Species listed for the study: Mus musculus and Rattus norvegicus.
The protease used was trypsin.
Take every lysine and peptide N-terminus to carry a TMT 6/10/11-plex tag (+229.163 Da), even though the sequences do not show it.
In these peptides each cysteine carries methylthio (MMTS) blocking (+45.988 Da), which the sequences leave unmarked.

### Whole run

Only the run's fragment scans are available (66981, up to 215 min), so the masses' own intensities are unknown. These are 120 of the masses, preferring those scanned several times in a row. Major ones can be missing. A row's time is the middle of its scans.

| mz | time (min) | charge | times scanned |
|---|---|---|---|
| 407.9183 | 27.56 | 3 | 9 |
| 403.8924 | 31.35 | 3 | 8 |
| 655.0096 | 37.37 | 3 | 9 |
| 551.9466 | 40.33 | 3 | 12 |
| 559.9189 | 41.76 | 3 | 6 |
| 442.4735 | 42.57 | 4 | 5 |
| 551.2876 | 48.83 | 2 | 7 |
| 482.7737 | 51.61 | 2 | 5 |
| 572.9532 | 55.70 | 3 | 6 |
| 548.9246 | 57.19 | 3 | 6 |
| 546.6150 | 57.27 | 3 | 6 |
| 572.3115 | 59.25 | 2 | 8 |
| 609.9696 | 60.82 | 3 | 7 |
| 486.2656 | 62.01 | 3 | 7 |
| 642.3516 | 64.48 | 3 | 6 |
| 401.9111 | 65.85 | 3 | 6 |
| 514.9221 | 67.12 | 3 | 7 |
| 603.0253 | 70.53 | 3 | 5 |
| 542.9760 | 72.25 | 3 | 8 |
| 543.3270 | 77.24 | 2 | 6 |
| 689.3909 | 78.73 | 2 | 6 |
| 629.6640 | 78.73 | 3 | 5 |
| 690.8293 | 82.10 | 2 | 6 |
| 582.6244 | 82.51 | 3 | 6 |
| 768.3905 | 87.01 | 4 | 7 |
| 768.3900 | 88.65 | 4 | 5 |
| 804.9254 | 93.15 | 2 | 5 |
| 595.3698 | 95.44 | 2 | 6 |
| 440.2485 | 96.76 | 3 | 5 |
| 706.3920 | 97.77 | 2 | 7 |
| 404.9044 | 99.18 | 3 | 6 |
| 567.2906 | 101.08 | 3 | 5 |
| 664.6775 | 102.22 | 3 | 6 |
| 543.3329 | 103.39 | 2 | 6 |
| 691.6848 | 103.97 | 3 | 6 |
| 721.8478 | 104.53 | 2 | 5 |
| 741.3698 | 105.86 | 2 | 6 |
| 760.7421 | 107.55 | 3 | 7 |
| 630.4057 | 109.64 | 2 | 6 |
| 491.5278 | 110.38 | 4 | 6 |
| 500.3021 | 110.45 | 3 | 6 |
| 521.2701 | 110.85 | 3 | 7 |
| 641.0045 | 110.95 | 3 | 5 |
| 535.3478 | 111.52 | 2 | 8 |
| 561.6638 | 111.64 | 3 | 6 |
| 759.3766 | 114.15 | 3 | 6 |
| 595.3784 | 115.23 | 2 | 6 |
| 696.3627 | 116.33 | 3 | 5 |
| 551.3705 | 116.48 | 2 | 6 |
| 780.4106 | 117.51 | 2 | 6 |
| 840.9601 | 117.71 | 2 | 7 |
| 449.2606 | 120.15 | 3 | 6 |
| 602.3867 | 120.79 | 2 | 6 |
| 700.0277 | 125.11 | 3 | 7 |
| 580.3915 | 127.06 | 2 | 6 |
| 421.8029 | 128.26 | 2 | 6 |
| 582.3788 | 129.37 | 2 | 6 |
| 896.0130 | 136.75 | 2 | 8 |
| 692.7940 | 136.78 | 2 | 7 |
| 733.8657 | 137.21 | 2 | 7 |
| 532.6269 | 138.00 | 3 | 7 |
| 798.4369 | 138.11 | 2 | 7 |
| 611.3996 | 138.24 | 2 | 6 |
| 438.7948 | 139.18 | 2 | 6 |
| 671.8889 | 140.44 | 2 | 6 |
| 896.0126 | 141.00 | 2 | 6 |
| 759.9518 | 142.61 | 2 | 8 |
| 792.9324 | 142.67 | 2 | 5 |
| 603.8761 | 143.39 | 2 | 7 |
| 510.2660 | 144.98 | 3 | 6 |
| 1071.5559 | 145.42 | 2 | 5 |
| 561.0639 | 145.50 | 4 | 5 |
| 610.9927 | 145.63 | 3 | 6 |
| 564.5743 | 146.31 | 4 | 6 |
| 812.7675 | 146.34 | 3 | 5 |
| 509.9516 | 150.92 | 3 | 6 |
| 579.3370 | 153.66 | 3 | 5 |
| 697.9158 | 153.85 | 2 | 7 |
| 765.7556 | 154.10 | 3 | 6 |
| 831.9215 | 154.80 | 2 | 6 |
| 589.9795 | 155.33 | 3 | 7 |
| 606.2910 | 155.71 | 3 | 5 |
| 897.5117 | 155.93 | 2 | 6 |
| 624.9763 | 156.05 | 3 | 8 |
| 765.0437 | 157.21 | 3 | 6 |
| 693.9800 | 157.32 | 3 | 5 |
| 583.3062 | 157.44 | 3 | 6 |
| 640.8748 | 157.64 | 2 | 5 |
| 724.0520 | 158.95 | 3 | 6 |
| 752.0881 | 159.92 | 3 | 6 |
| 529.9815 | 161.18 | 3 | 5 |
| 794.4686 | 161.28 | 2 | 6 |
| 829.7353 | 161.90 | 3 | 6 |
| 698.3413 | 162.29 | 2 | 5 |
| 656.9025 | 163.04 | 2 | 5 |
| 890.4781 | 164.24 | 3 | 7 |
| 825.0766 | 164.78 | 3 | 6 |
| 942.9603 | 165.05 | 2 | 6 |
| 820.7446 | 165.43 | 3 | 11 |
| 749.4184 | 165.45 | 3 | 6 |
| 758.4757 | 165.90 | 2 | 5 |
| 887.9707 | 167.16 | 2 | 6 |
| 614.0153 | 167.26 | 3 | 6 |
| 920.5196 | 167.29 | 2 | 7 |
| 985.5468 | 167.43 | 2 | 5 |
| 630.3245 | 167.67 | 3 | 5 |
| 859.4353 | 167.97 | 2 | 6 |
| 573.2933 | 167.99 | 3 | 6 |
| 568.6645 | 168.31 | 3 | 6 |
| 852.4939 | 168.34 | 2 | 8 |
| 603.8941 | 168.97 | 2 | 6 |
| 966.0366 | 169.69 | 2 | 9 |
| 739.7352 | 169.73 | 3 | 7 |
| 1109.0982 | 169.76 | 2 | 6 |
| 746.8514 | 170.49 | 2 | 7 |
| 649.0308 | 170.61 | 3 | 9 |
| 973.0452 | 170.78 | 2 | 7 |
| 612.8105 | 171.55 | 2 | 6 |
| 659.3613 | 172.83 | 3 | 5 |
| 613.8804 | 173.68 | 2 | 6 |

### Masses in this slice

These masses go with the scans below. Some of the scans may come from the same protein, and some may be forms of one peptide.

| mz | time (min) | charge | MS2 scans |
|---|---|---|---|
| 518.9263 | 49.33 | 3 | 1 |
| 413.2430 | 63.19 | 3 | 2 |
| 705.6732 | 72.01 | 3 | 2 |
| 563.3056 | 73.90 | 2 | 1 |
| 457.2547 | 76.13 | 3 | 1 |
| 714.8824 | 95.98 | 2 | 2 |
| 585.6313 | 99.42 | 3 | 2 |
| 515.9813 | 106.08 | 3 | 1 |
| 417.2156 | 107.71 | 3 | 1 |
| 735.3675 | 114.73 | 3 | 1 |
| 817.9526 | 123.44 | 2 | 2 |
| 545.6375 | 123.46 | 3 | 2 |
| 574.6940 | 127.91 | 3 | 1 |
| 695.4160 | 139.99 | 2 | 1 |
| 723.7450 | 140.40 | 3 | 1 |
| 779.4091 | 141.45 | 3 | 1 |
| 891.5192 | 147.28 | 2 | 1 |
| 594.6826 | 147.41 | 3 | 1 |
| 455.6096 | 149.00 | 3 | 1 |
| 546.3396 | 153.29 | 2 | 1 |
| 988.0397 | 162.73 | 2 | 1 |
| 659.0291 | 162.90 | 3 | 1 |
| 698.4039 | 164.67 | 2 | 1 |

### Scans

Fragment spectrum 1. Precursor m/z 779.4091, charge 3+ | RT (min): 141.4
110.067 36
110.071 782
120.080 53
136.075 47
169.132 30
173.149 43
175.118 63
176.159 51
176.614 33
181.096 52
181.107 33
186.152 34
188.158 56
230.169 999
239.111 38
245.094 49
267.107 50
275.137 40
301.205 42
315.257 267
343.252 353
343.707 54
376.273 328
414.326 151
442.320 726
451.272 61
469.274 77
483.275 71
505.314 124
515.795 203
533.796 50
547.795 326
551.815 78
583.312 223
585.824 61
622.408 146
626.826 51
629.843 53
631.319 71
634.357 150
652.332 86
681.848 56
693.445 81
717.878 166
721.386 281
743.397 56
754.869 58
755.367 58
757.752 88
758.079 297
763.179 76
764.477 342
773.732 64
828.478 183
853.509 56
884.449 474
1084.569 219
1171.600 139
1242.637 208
Sequences that fit: {"LVPM[Oxidation]AAHEASSLYSEEK": 0.99}
Source protein: Tyrosine-protein phosphatase non-receptor type 23 (Ptpn23, O88902, Rattus norvegicus)
Ion assignments:
110.07 imm(H)
136.08 imm(Y)
230.17 tag ion
239.11 internal HE-CO
245.09 internal PM[Oxidation]
267.11 internal HE
315.26 a1
343.25 b1
376.27 y1
414.33 a2
442.32 b2
483.28 b7(2+)
505.31 y2
547.80 b8(2+)
583.31 b9(2+)
622.41 b4-CH4SO
626.83 b10(2+)
634.36 y3
693.45 b5-CH4SO
717.88 b12-H2O(2+)
721.39 y4
754.87 y11(2+)
755.37 y11(2+) M+1
758.08 prec-CH4SO(3+)
764.48 b6-CH4SO
773.73 prec-NH3(3+)
828.48 b6
884.45 y5
1084.57 y7
1171.60 y8
1242.64 y9

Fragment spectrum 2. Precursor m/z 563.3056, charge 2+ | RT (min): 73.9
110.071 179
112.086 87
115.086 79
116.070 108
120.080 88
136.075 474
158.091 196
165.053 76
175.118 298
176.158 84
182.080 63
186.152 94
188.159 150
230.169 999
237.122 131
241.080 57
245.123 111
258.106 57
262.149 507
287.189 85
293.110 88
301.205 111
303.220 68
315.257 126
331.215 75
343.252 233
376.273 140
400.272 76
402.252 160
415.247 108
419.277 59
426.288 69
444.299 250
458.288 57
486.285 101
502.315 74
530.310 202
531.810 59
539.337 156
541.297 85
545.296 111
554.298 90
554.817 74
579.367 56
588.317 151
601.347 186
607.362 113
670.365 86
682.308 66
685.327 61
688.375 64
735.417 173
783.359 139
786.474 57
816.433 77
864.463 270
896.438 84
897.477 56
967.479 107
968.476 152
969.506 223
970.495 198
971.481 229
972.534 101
Sequences that fit: {"LTYQESR": 0.98}
Source protein: Scavenger receptor class B member 1 (Scarb1, P97943, Rattus norvegicus)
Ion assignments:
112.09 imm(R-NH3)
136.08 imm(Y)
158.09 y1-NH3
175.12 y1
230.17 tag ion
245.12 y2-NH3
262.15 y2
315.26 a1
343.25 b1
426.29 b2-H2O
444.30 b2
554.30 prec-H2O(2+)
579.37 a3
607.36 b3
682.31 y5
735.42 b4
783.36 y6
864.46 b5

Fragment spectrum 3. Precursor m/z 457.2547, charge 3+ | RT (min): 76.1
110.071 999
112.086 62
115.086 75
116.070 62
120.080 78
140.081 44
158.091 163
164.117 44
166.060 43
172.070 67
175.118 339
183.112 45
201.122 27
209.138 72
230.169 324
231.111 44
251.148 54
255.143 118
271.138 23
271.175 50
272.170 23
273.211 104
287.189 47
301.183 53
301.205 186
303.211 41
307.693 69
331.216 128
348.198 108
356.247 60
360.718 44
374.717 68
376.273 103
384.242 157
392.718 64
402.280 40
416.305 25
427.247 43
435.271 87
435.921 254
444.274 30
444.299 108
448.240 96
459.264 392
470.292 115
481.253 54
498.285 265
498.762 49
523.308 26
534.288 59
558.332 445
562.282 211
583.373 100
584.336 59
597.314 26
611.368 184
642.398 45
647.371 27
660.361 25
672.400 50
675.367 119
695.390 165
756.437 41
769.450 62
Sequences that fit: {"AM[Oxidation]NLHVGNLR": 0.99}
Source protein: Tyrosine-protein phosphatase non-receptor type 23 (Ptpn23, O88902, Rattus norvegicus)
Ion assignments:
110.07 imm(H)
112.09 imm(R-NH3)
158.09 y1-NH3
172.07 internal GN
175.12 y1
230.17 tag ion
251.15 internal LH
271.14 internal VGN
271.18 y2-NH3
273.21 a1
301.21 b1
348.20 y6(2+)
384.24 b2-CH4SO
435.92 prec-CH4SO(3+)
448.24 b2
459.26 y4
498.29 b3-CH4SO
534.29 a3
558.33 y5
562.28 b3
611.37 b4-CH4SO
647.37 a4
675.37 b4
695.39 y6

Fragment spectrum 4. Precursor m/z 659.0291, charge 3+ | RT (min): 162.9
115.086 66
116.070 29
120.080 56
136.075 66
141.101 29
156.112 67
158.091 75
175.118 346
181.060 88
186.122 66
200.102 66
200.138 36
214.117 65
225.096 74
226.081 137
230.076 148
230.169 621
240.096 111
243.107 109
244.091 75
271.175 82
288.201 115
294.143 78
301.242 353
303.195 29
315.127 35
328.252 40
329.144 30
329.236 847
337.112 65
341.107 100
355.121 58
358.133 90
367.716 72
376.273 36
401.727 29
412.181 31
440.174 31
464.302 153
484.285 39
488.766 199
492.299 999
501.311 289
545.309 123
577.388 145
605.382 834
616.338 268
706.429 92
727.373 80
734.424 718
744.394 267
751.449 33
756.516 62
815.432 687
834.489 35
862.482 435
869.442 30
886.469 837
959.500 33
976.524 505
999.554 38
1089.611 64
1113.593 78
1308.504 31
Sequences that fit: {"VYLEQNLAAQDNVLR": 0.99}
Source protein: Tyrosine-protein phosphatase non-receptor type 23 (Ptpn23, O88902, Rattus norvegicus)
Ion assignments:
136.08 imm(Y)
158.09 y1-NH3
175.12 y1
186.12 internal NV-CO
200.10 internal AQ
214.12 internal NV
230.08 internal DN
230.17 tag ion
243.11 internal QN
244.09 internal QD
271.18 y2-NH3
288.20 y2
301.24 a1
315.13 internal AQD
329.14 internal DNV
329.24 b1
358.13 internal QDN
464.30 a2
484.29 y4-NH3
492.30 b2
501.31 y4
577.39 a3
605.38 b3
616.34 y5
706.43 a4
727.37 y6-NH3
734.42 b4
744.39 y6
815.43 y7
834.49 a5
862.48 b5
869.44 y8-NH3
886.47 y8
959.50 b6-NH3
976.52 b6
999.55 y9
1089.61 b7
1113.59 y10

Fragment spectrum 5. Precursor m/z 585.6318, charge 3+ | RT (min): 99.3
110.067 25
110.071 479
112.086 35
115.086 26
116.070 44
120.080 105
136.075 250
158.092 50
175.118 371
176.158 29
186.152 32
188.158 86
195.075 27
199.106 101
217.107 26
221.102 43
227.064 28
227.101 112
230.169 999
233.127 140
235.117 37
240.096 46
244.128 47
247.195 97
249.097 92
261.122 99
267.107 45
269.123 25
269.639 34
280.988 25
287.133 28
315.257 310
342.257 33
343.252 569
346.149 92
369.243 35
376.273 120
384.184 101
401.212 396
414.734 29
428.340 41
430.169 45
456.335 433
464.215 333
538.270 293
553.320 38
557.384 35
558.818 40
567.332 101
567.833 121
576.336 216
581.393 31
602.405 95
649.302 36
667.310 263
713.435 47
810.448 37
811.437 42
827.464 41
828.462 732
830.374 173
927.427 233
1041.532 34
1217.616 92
Sequences that fit: {"LIEQDPYEHPER": 0.99}
Source protein: Tyrosine-protein phosphatase non-receptor type 23 (Ptpn23, O88902, Rattus norvegicus)
Ion assignments:
110.07 imm(H)
112.09 imm(R-NH3)
136.08 imm(Y)
158.09 y1-NH3
175.12 y1
199.11 internal PE-CO
227.10 internal PE
230.17 tag ion
235.12 internal HP
249.10 internal EH-H2O
261.12 y4-NH3(2+)
267.11 internal EH
269.64 y4(2+)
287.13 y2-NH3
315.26 a1
343.25 b1
384.18 y3-NH3
401.21 y3
428.34 a2
430.17 internal YEH
456.34 b2
464.22 y7(2+)
538.27 y4
557.38 a3
649.30 y5-H2O
667.31 y5
713.44 b4
810.45 b5-H2O
811.44 b5-NH3
828.46 b5
830.37 y6
927.43 y7
1217.62 b8

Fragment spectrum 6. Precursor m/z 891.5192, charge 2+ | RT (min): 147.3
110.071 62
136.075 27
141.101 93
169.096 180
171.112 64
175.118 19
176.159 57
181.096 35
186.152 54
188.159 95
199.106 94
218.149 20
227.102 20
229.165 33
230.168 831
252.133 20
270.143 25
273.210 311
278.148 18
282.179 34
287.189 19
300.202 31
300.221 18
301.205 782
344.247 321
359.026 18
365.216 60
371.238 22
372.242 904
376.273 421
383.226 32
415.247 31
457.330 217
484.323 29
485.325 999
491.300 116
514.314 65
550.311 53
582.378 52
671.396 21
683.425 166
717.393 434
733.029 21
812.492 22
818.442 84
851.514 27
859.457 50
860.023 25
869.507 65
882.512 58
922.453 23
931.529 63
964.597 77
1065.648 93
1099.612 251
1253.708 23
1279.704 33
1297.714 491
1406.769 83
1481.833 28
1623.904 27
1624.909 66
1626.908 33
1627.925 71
Sequences that fit: {"AALPTPALTPEDK": 0.99}
Source protein: Tyrosine-protein phosphatase non-receptor type 23 (Ptpn23, O88902, Rattus norvegicus)
Ion assignments:
141.10 internal PA-CO
169.10 internal PA
171.11 internal PT-CO
181.10 internal PT-H2O
199.11 internal PT
227.10 internal PE
230.17 tag ion
252.13 internal TPA-H2O
270.14 internal TPA
273.21 a1
282.18 internal ALP
301.21 b1
344.25 a2
372.24 b2
376.27 y1
383.23 internal ALPT
457.33 a3
485.33 b3
491.30 y2
550.31 y8(2+)
582.38 b4
683.43 b5
717.39 y4
818.44 y5
851.51 b7
882.51 prec-H2O(2+)
931.53 y6
964.60 b8
1065.65 b9
1099.61 y8
1279.70 y10-H2O
1297.71 y10
1406.77 b12
1481.83 y12

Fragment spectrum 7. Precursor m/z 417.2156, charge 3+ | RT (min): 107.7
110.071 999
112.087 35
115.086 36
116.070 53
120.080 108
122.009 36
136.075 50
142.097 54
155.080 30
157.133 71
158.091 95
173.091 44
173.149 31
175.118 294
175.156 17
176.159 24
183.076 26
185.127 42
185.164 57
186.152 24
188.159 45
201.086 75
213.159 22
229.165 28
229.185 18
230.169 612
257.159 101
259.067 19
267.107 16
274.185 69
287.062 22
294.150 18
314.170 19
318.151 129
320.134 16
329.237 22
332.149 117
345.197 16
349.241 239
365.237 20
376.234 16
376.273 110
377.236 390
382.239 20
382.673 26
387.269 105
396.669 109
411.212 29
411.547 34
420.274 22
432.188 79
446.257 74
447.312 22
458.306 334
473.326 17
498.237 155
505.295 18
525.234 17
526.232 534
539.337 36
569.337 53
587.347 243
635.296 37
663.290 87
Sequences that fit: {"FCHEALVR": 0.99}
Source protein: Tyrosine-protein phosphatase non-receptor type 23 (Ptpn23, O88902, Rattus norvegicus)
Ion assignments:
110.07 imm(H)
112.09 imm(R-NH3)
120.08 imm(F)
157.13 internal AL-CO
158.09 y1-NH3
173.09 internal EA-CO
175.12 y1
183.08 internal EA-H2O
185.13 internal AL
185.16 internal LV-CO
201.09 internal EA
213.16 internal LV
230.17 tag ion
257.16 y2-NH3
259.07 internal CH-CO
267.11 internal HE
274.19 y2
287.06 internal CH
314.17 internal EAL
332.15 b3(2+)
349.24 a1
377.24 b1
387.27 y3
396.67 b4(2+)
411.21 prec-H2O(3+)
411.55 prec-H2O(3+) M+1
432.19 b5(2+)
458.31 y4
498.24 a2
526.23 b2
569.34 y5-H2O
587.35 y5
635.30 a3
663.29 b3

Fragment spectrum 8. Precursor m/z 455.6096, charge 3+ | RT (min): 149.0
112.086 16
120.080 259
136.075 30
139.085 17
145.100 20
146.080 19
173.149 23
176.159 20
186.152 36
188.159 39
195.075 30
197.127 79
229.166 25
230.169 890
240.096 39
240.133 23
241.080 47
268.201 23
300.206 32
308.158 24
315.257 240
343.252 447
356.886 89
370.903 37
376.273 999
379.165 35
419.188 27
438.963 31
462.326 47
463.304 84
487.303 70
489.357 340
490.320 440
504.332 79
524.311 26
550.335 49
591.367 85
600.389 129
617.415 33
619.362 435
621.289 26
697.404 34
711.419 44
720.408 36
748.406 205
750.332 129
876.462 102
Sequences that fit: {"LFEEQLK": 0.98}
Source protein: Tyrosine-protein phosphatase non-receptor type 23 (Ptpn23, O88902, Rattus norvegicus)
Ion assignments:
120.08 imm(F)
230.17 tag ion
315.26 a1
343.25 b1
376.27 y1
462.33 a2
489.36 y2
490.32 b2
591.37 a3
600.39 y3-NH3
617.42 y3
619.36 b3
720.41 a4
748.41 b4
876.46 b5

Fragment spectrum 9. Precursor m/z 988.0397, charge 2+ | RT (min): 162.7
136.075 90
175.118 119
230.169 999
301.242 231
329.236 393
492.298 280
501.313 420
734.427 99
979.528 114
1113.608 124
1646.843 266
The same neutral mass as scan 4, in a different charge state and at about the same time. Recurring here: that scan's b1, b2, b4, y1, y4 and y10.
Sequences that fit: {"VYLEQNLAAQDNVLR": 0.90}
Source protein: Tyrosine-protein phosphatase non-receptor type 23 (Ptpn23, O88902, Rattus norvegicus)
Ion assignments:
136.08 imm(Y)
175.12 y1
230.17 tag ion
301.24 a1
329.24 b1
492.30 b2
501.31 y4
734.43 b4
979.53 prec-NH3(2+)
1113.61 y10
1646.84 y14

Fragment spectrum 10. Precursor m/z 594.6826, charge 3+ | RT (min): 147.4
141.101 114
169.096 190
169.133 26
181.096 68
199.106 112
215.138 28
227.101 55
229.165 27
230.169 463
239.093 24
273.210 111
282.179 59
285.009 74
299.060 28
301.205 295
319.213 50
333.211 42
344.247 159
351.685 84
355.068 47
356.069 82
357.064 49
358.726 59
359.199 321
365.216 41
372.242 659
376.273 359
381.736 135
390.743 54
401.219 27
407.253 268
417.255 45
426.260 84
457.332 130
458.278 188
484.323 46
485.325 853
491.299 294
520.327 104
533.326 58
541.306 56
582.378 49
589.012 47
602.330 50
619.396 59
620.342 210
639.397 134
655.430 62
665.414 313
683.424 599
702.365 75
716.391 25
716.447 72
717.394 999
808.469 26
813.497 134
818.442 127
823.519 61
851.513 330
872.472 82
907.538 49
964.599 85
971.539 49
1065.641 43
The same neutral mass as scan 6, in a different charge state and at about the same time. The peaks in common include scan 6's b5, b7, b8, b9, y1, y2, y4 and y5.
Sequences that fit: {"AALPTPALTPEDK": 0.99}
Source protein: Tyrosine-protein phosphatase non-receptor type 23 (Ptpn23, O88902, Rattus norvegicus)
Ion assignments:
141.10 internal PA-CO
169.10 internal PA
181.10 internal PT-H2O
199.11 internal PT
215.14 internal LT
227.10 internal PE
230.17 tag ion
273.21 a1
282.18 internal ALP
301.21 b1
344.25 a2
359.20 y4(2+)
372.24 b2
376.27 y1
457.33 a3
485.33 b3
491.30 y2
541.31 y8-H2O(2+)
582.38 b4
602.33 y3-H2O
620.34 y3
655.43 a5
665.41 b5-H2O
683.42 b5
717.39 y4
818.44 y5
823.52 a7
851.51 b7
964.60 b8
1065.64 b9

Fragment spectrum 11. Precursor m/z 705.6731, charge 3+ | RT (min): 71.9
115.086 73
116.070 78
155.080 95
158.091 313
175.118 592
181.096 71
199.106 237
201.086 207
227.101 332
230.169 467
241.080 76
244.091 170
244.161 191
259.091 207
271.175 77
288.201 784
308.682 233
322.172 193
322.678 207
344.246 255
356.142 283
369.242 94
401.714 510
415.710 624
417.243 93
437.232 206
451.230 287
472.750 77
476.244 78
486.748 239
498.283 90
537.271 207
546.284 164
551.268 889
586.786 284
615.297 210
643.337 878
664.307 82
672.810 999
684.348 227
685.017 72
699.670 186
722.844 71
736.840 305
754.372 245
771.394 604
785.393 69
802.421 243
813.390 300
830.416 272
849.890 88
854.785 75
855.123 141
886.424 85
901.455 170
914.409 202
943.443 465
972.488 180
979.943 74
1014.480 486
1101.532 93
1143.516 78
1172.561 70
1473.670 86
Sequences that fit: {"REEGEAAEAGDQPEELR": 0.99}
Source protein: Tyrosine-protein phosphatase non-receptor type 23 (Ptpn23, O88902, Rattus norvegicus)
Ion assignments:
158.09 y1-NH3
175.12 y1
199.11 internal PE-CO
201.09 internal EA
227.10 internal PE
230.17 tag ion
241.08 internal EE-H2O
244.09 internal DQ
259.09 internal EE
271.18 y2-NH3
288.20 y2
322.17 y5(2+)
322.68 b3(2+)
356.14 internal PEE
415.71 b5(2+)
417.24 y3
451.23 b6(2+)
486.75 b7(2+)
498.28 b2-NH3
546.28 y4
551.27 b8(2+)
586.79 b9(2+)
615.30 b10(2+)
643.34 y5
672.81 b11(2+)
684.35 b4-NH3
699.67 prec-H2O(3+)
736.84 b12(2+)
754.37 y6-NH3
771.39 y6
802.42 a5
813.39 b5-NH3
830.42 b5
849.89 b14(2+)
886.42 y7
901.46 b6
914.41 b15(2+)
943.44 y8
972.49 b7
1014.48 y9
1101.53 b8
1143.52 y10
1172.56 b9

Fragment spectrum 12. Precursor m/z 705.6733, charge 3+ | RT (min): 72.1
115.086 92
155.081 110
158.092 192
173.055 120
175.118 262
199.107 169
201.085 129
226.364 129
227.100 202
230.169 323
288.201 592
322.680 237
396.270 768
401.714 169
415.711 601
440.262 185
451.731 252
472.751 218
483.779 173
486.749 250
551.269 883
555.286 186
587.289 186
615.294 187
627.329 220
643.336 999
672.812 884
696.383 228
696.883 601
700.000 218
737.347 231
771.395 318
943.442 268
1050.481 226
Same precursor as scan 11 and at about the same time. Shared peaks include scan 11's b8(2+), b10(2+), b11(2+), y1, y2, y5, y6 and y8.
Sequences that fit: {"REEGEAAEAGDQPEELR": 0.99}
Source protein: Tyrosine-protein phosphatase non-receptor type 23 (Ptpn23, O88902, Rattus norvegicus)
Ion assignments:
158.09 y1-NH3
173.06 internal GD
175.12 y1
199.11 internal PE-CO
201.09 internal EA
227.10 internal PE
230.17 tag ion
288.20 y2
322.68 b3(2+)
415.71 b5(2+)
486.75 b7(2+)
551.27 b8(2+)
615.29 b10(2+)
627.33 b3-NH3
643.34 y5
672.81 b11(2+)
700.00 prec-NH3(3+)
771.40 y6
943.44 y8

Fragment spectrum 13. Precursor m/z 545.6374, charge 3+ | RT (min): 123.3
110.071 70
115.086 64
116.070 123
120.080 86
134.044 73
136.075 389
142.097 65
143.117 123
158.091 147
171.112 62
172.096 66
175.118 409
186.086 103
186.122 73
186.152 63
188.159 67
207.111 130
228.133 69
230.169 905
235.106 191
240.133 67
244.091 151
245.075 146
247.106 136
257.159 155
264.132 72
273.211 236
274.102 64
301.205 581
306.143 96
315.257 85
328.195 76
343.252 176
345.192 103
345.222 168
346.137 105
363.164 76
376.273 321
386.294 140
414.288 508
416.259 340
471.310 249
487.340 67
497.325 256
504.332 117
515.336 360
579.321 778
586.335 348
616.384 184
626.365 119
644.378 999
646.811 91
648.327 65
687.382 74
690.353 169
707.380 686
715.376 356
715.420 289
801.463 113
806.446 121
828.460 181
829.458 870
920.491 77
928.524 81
Sequences that fit: {"ALTEANVQYAAVR": 0.99}
Source protein: Tyrosine-protein phosphatase non-receptor type 23 (Ptpn23, O88902, Rattus norvegicus)
Ion assignments:
136.08 imm(Y)
143.12 internal AV-CO
158.09 y1-NH3
171.11 internal AV
175.12 y1
186.09 internal AN
207.11 internal YA-CO
228.13 internal VQ
230.17 tag ion
235.11 internal YA
257.16 y2-NH3
273.21 a1
301.21 b1
306.14 internal YAA
328.20 y3-NH3
345.22 y3
363.16 internal QYA
386.29 a2
414.29 b2
416.26 y4
487.34 a3
497.33 b3-H2O
515.34 b3
579.32 y5
616.38 a4
626.37 b4-H2O
644.38 b4
690.35 y6-NH3
707.38 y6
715.42 b5
801.46 a6
806.45 y7
829.46 b6
920.49 y8
928.52 b7

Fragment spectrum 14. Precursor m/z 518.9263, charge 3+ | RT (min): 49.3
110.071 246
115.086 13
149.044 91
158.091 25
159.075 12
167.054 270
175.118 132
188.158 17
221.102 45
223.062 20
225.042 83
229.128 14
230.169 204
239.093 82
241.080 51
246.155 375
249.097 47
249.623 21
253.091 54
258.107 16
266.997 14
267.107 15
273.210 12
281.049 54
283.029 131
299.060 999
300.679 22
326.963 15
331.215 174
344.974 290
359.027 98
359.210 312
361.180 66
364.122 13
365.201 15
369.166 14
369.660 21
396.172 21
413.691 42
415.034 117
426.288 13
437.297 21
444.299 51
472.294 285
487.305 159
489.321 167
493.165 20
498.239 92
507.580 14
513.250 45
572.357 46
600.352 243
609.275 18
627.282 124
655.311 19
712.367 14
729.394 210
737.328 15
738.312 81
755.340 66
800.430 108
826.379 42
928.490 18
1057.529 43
Sequences that fit: {"ELQEAQEHDAR": 0.99}
Source protein: Tyrosine-protein phosphatase non-receptor type 23 (Ptpn23, O88902, Rattus norvegicus)
Ion assignments:
110.07 imm(H)
158.09 y1-NH3
175.12 y1
229.13 y2-NH3
230.17 tag ion
246.16 y2
249.10 internal EH-H2O
249.62 y4(2+)
253.09 internal HD
258.11 internal QE
267.11 internal EH
331.22 a1
359.21 b1
361.18 y3
369.17 y6-H2O(2+)
369.66 y6-NH3(2+)
413.69 y7(2+)
444.30 a2
472.29 b2
498.24 y4
513.25 prec-NH3(3+)
572.36 a3
600.35 b3
609.28 y5-H2O
627.28 y5
655.31 b9(2+)
712.37 b4-NH3
729.39 b4
737.33 y6-H2O
738.31 y6-NH3
755.34 y6
800.43 b5
826.38 y7
928.49 b6
1057.53 b7

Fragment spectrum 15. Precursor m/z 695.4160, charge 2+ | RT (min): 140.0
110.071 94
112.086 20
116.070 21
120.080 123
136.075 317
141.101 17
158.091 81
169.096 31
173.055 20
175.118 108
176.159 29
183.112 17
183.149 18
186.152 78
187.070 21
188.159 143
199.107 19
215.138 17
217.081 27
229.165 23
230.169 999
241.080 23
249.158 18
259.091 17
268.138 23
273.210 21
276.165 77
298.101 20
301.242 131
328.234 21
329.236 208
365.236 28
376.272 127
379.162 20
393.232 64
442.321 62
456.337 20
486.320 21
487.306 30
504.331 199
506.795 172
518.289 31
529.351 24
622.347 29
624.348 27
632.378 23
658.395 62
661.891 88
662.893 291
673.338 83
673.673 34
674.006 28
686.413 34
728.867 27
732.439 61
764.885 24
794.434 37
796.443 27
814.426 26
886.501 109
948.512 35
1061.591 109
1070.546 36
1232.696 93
Sequences that fit: {"VLSELDQK": 0.99}
Source protein: Tyrosine-protein phosphatase non-receptor type 23 (Ptpn23, O88902, Rattus norvegicus)
Ion assignments:
230.17 tag ion
301.24 a1
329.24 b1
376.27 y1
442.32 b2
486.32 y2-H2O
487.31 y2-NH3
504.33 y2
529.35 b3
658.40 b4
686.41 prec-H2O(2+)
732.44 y4
886.50 b6
948.51 y6
1061.59 y7

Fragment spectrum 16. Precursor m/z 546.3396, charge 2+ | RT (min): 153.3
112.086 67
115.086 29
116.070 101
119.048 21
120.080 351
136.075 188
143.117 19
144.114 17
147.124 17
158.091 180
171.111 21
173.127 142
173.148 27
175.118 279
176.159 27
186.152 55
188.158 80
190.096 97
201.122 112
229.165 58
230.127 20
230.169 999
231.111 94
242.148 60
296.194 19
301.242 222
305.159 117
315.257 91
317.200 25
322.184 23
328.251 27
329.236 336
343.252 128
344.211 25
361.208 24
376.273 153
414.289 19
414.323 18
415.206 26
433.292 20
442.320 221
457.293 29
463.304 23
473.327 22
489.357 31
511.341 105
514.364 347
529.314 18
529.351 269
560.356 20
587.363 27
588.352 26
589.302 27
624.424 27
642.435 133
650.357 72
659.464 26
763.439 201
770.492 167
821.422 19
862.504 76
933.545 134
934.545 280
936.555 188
Sequences that fit: {"VLSLQFR": 0.99}
Source protein: Tyrosine-protein phosphatase non-receptor type 23 (Ptpn23, O88902, Rattus norvegicus)
Ion assignments:
112.09 imm(R-NH3)
120.08 imm(F)
158.09 y1-NH3
175.12 y1
230.17 tag ion
301.24 a1
305.16 y2-NH3
322.18 y2
329.24 b1
414.32 a2
442.32 b2
511.34 b3-H2O
529.35 b3
624.42 b4-H2O
642.44 b4
650.36 y5
763.44 y6
770.49 b5

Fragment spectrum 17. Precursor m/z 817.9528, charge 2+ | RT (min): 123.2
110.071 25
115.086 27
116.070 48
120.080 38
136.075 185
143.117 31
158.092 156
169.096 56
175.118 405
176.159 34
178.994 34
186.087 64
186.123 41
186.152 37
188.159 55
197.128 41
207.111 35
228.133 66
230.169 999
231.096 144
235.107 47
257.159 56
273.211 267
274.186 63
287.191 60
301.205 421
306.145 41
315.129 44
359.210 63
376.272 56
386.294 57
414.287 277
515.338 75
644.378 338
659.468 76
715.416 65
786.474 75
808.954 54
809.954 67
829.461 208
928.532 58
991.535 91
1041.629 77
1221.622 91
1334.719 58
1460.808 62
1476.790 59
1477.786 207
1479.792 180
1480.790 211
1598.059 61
The same neutral mass as scan 13, in a different charge state and at about the same time. Recurring here: scan 13's b1, b2, b3, b4, b5, b6, b7 and y1.
Sequences that fit: {"ALTEANVQYAAVR": 0.99}
Source protein: Tyrosine-protein phosphatase non-receptor type 23 (Ptpn23, O88902, Rattus norvegicus)
Ion assignments:
136.08 imm(Y)
158.09 y1-NH3
175.12 y1
186.09 internal AN
207.11 internal YA-CO
228.13 internal VQ
230.17 tag ion
231.10 internal TE
235.11 internal YA
257.16 y2-NH3
273.21 a1
274.19 y2
301.21 b1
306.15 internal YAA
315.13 internal EAN
386.29 a2
414.29 b2
515.34 b3
644.38 b4
715.42 b5
808.95 prec-H2O(2+)
829.46 b6
928.53 b7
991.54 y9
1221.62 y11
1334.72 y12
1460.81 b12

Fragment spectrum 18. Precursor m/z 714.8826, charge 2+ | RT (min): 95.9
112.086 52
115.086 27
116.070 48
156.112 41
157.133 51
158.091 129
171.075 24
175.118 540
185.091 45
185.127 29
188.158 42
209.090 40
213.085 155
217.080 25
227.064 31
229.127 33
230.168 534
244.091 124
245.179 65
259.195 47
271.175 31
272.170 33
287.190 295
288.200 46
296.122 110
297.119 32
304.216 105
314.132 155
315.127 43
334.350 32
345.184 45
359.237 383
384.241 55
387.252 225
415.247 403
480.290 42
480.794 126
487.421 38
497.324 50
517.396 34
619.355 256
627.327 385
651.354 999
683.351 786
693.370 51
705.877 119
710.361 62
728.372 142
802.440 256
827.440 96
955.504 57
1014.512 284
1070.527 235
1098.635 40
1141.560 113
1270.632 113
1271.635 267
Sequences that fit: {"GQPDTVQDALR": 0.99}
Source protein: Tyrosine-protein phosphatase non-receptor type 23 (Ptpn23, O88902, Rattus norvegicus)
Ion assignments:
112.09 imm(R-NH3)
157.13 internal AL-CO
158.09 y1-NH3
175.12 y1
185.09 internal PD-CO
185.13 internal AL
213.09 internal PD
217.08 internal DT
230.17 tag ion
244.09 internal QD
259.20 a1
271.18 y2-NH3
287.19 b1
288.20 y2
296.12 internal PDT-H2O
314.13 internal PDT
315.13 internal QDA
359.24 y3
387.25 a2
415.25 b2
627.33 b4
705.88 prec-H2O(2+)
710.36 b5-H2O
728.37 b5
802.44 y7
827.44 b6
955.50 b7
1014.51 y9
1070.53 b8
1141.56 b9

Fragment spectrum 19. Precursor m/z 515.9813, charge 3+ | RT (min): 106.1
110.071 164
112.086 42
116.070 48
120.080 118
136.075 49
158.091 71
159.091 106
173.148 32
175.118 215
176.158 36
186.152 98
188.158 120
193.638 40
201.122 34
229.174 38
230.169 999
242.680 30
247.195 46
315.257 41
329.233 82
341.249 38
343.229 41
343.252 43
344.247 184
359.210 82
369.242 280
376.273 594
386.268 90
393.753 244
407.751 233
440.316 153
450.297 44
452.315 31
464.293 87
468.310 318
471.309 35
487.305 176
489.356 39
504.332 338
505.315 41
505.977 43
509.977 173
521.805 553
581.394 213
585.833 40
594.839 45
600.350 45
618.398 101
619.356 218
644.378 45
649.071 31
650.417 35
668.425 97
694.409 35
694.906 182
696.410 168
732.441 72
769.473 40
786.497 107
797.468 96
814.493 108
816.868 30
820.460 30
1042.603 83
Relative to scan 15, this peptide measures about 156.10 Da heavier. The peaks in common include that scan's y1, y2 and y4. Moved by the same mass: scan 15's b4 to 814.49 (b5 here), b6 to 1042.60 (b7 here).
Sequences that fit: {"RVLSELDQK": 0.99}
Source protein: Tyrosine-protein phosphatase non-receptor type 23 (Ptpn23, O88902, Rattus norvegicus)
Ion assignments:
112.09 imm(R-NH3)
193.64 b1(2+)
201.12 internal LS
230.17 tag ion
343.23 b4(2+)
376.27 y1
386.27 b1
407.75 b5(2+)
464.29 b6(2+)
468.31 b2-NH3
487.31 y2-NH3
504.33 y2
509.98 prec-H2O(3+)
521.81 b7(2+)
581.39 b3-NH3
585.83 b8(2+)
619.36 y3
668.43 b4-NH3
732.44 y4
786.50 a5
797.47 b5-NH3
814.49 b5
1042.60 b7

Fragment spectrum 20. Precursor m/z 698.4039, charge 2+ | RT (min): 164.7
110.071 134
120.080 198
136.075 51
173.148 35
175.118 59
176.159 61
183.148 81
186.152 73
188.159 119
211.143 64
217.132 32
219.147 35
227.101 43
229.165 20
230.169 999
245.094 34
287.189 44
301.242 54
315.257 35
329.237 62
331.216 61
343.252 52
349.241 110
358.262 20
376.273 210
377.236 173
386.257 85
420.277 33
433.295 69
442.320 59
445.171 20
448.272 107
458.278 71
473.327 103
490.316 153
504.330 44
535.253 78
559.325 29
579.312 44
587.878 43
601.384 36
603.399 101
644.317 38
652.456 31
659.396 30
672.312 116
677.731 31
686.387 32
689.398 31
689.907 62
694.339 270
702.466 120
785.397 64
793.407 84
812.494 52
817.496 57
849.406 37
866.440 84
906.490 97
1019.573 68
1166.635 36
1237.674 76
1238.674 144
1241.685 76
Sequences that fit: {"FAMDVIGGK": 0.99}
Source protein: Tyrosine-protein phosphatase non-receptor type 23 (Ptpn23, O88902, Rattus norvegicus)
Ion assignments:
120.08 imm(F)
230.17 tag ion
349.24 a1
358.26 y1-H2O
376.27 y1
377.24 b1
420.28 a2
433.30 y2
448.27 b2
490.32 y3
579.31 b3
603.40 y4
689.40 prec-H2O(2+)
694.34 b4
702.47 y5
793.41 b5
817.50 y6
906.49 b6
1019.57 y8

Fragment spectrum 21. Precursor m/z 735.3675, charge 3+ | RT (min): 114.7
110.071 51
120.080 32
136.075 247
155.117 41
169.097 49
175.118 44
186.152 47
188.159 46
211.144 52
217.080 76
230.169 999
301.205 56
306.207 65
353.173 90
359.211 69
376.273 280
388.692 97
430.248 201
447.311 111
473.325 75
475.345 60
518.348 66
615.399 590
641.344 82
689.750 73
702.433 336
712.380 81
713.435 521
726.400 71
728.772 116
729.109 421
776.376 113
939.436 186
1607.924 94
Sequences that fit: {"EAM[Oxidation]QAYSESLM[Oxidation]SPAAK": 0.99}
Source protein: Scavenger receptor class B member 1 (Scarb1, P97943, Rattus norvegicus)
Ion assignments:
136.08 imm(Y)
230.17 tag ion
359.21 b1
376.27 y1
430.25 b2
447.31 y2
518.35 y3
615.40 y4
641.34 b4-CH4SO
702.43 y5
712.38 b5-CH4SO
776.38 b5
939.44 b6

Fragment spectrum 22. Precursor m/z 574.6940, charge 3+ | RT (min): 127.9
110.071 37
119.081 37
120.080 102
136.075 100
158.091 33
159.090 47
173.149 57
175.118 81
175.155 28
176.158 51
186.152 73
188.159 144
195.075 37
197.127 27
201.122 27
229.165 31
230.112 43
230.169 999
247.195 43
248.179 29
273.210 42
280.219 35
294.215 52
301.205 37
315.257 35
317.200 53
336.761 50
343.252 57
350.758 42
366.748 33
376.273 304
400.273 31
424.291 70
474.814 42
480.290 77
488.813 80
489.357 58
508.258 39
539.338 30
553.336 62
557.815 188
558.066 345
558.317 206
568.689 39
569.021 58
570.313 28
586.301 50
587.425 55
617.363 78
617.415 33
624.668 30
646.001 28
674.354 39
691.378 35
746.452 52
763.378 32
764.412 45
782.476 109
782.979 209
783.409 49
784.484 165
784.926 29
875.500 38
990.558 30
Against scan 8, this peptide measures about 357.25 Da heavier. Recurring here: that scan's y1, y2 and y3.
Sequences that fit: {"KLFEEQLK": 0.99}
Source protein: Tyrosine-protein phosphatase non-receptor type 23 (Ptpn23, O88902, Rattus norvegicus)
Ion assignments:
120.08 imm(F)
230.17 tag ion
294.22 b1(2+)
350.76 b2(2+)
376.27 y1
424.29 b3(2+)
488.81 b4(2+)
489.36 y2
553.34 b5(2+)
568.69 prec-H2O(3+)
569.02 prec-NH3(3+)
587.43 b1
617.36 b6(2+)
617.42 y3
746.45 y4
875.50 y5

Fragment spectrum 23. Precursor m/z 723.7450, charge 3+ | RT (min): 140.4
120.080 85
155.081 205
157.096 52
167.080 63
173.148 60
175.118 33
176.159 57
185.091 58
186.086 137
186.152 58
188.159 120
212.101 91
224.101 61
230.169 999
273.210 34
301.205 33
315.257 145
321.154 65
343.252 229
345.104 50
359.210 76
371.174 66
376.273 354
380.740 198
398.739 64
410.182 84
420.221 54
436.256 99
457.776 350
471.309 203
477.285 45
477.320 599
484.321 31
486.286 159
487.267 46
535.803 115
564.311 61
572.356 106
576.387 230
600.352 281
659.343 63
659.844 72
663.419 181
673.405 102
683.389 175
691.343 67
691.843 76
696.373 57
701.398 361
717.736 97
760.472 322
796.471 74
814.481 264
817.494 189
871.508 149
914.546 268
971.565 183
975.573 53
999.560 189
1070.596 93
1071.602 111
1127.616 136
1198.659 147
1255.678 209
Sequences that fit: {"LQETLGQAGAGPGPSVTK": 0.99}
Source protein: Tyrosine-protein phosphatase non-receptor type 23 (Ptpn23, O88902, Rattus norvegicus)
Ion assignments:
155.08 internal GP
157.10 internal PS-CO
167.08 internal PS-H2O
185.09 internal PS
186.09 internal GQ
212.10 internal GPG
230.17 tag ion
315.26 a1
343.25 b1
376.27 y1
380.74 y5(2+)
457.78 y7(2+)
471.31 b2
477.29 y8-H2O(2+)
477.32 y2
486.29 y8(2+)
572.36 a3
576.39 y3
600.35 b3
663.42 y4
673.41 a4
683.39 b4-H2O
701.40 b4
717.74 prec-H2O(3+)
760.47 y5
796.47 b5-H2O
814.48 b5
817.49 y6
871.51 b6
914.55 y7
971.57 y8
999.56 b7
1070.60 b8
1071.60 b8 M+1
1127.62 b9
1198.66 b10
1255.68 b11

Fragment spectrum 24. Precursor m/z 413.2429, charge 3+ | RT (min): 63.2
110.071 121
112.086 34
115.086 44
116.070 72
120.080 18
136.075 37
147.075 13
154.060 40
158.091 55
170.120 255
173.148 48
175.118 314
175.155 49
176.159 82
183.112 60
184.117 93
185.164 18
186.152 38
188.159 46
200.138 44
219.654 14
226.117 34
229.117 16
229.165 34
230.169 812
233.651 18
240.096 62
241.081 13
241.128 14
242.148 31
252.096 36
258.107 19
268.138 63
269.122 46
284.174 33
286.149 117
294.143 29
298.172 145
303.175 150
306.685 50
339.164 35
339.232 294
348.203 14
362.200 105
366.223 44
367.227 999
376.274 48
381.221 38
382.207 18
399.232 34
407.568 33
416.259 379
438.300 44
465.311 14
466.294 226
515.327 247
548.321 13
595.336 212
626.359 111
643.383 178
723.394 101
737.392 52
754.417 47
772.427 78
Sequences that fit: {"HVEQVLQR": 0.99}
Source protein: Tyrosine-protein phosphatase non-receptor type 23 (Ptpn23, O88902, Rattus norvegicus)
Ion assignments:
110.07 imm(H)
112.09 imm(R-NH3)
158.09 y1-NH3
175.12 y1
184.12 b1(2+)
229.12 internal VE
230.17 tag ion
233.65 b2(2+)
240.10 internal EQ-H2O
242.15 internal LQ
258.11 internal EQ
286.15 y2-NH3
298.17 b3(2+)
303.18 y2
339.23 a1
362.20 b4(2+)
367.23 b1
399.23 y3-NH3
407.57 prec-NH3(3+)
416.26 y3
438.30 a2
466.29 b2
515.33 y4
595.34 b3
626.36 y5-NH3
643.38 y5
723.39 b4
754.42 y6-H2O
772.43 y6

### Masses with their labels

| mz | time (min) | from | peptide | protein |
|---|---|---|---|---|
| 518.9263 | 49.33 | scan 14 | ELQEAQEHDAR | Ptpn23 |
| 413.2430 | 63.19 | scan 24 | HVEQVLQR | Ptpn23 |
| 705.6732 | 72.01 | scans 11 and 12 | REEGEAAEAGDQPEELR | Ptpn23 |
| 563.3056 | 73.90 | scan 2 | LTYQESR | Scarb1 |
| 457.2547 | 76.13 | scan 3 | AM[Oxidation]NLHVGNLR | Ptpn23 |
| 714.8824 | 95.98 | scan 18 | GQPDTVQDALR | Ptpn23 |
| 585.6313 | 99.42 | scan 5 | LIEQDPYEHPER | Ptpn23 |
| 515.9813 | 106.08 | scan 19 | RVLSELDQK | Ptpn23 |
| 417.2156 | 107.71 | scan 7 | FCHEALVR | Ptpn23 |
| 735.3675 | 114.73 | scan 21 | EAM[Oxidation]QAYSESLM[Oxidation]SPAAK | Scarb1 |
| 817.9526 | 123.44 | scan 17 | ALTEANVQYAAVR | Ptpn23 |
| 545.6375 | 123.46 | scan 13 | ALTEANVQYAAVR | Ptpn23 |
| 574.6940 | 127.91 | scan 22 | KLFEEQLK | Ptpn23 |
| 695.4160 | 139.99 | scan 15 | VLSELDQK | Ptpn23 |
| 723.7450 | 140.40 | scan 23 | LQETLGQAGAGPGPSVTK | Ptpn23 |
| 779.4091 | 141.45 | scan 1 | LVPM[Oxidation]AAHEASSLYSEEK | Ptpn23 |
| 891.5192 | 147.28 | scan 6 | AALPTPALTPEDK | Ptpn23 |
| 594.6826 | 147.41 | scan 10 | AALPTPALTPEDK | Ptpn23 |
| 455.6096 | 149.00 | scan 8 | LFEEQLK | Ptpn23 |
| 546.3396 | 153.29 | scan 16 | VLSLQFR | Ptpn23 |
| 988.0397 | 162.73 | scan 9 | VYLEQNLAAQDNVLR | Ptpn23 |
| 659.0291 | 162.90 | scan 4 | VYLEQNLAAQDNVLR | Ptpn23 |
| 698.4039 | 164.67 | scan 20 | FAMDVIGGK | Ptpn23 |

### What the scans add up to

- Scans 1, 3, 4, 5, 6, 7, 8, 9, 10, 11, 12, 13, 14, 15, 16, 17, 18, 19, 20, 22, 23 and 24: 18 peptides of Tyrosine-protein phosphatase non-receptor type 23 (Ptpn23, O88902, Rattus norvegicus). These scans cover residues 114-133, 185-201, 298-315, 345-354, 365-377, 427-434, 441-477, 558-574, 1022-1033, 1060-1070, 1196-1202 and 1307-1322 of its 1499 residues.
- Scans 2 and 21: 2 peptides of Scavenger receptor class B member 1 (Scarb1, P97943, Rattus norvegicus). These scans cover residues 285-291 and 485-500 of its 509 residues.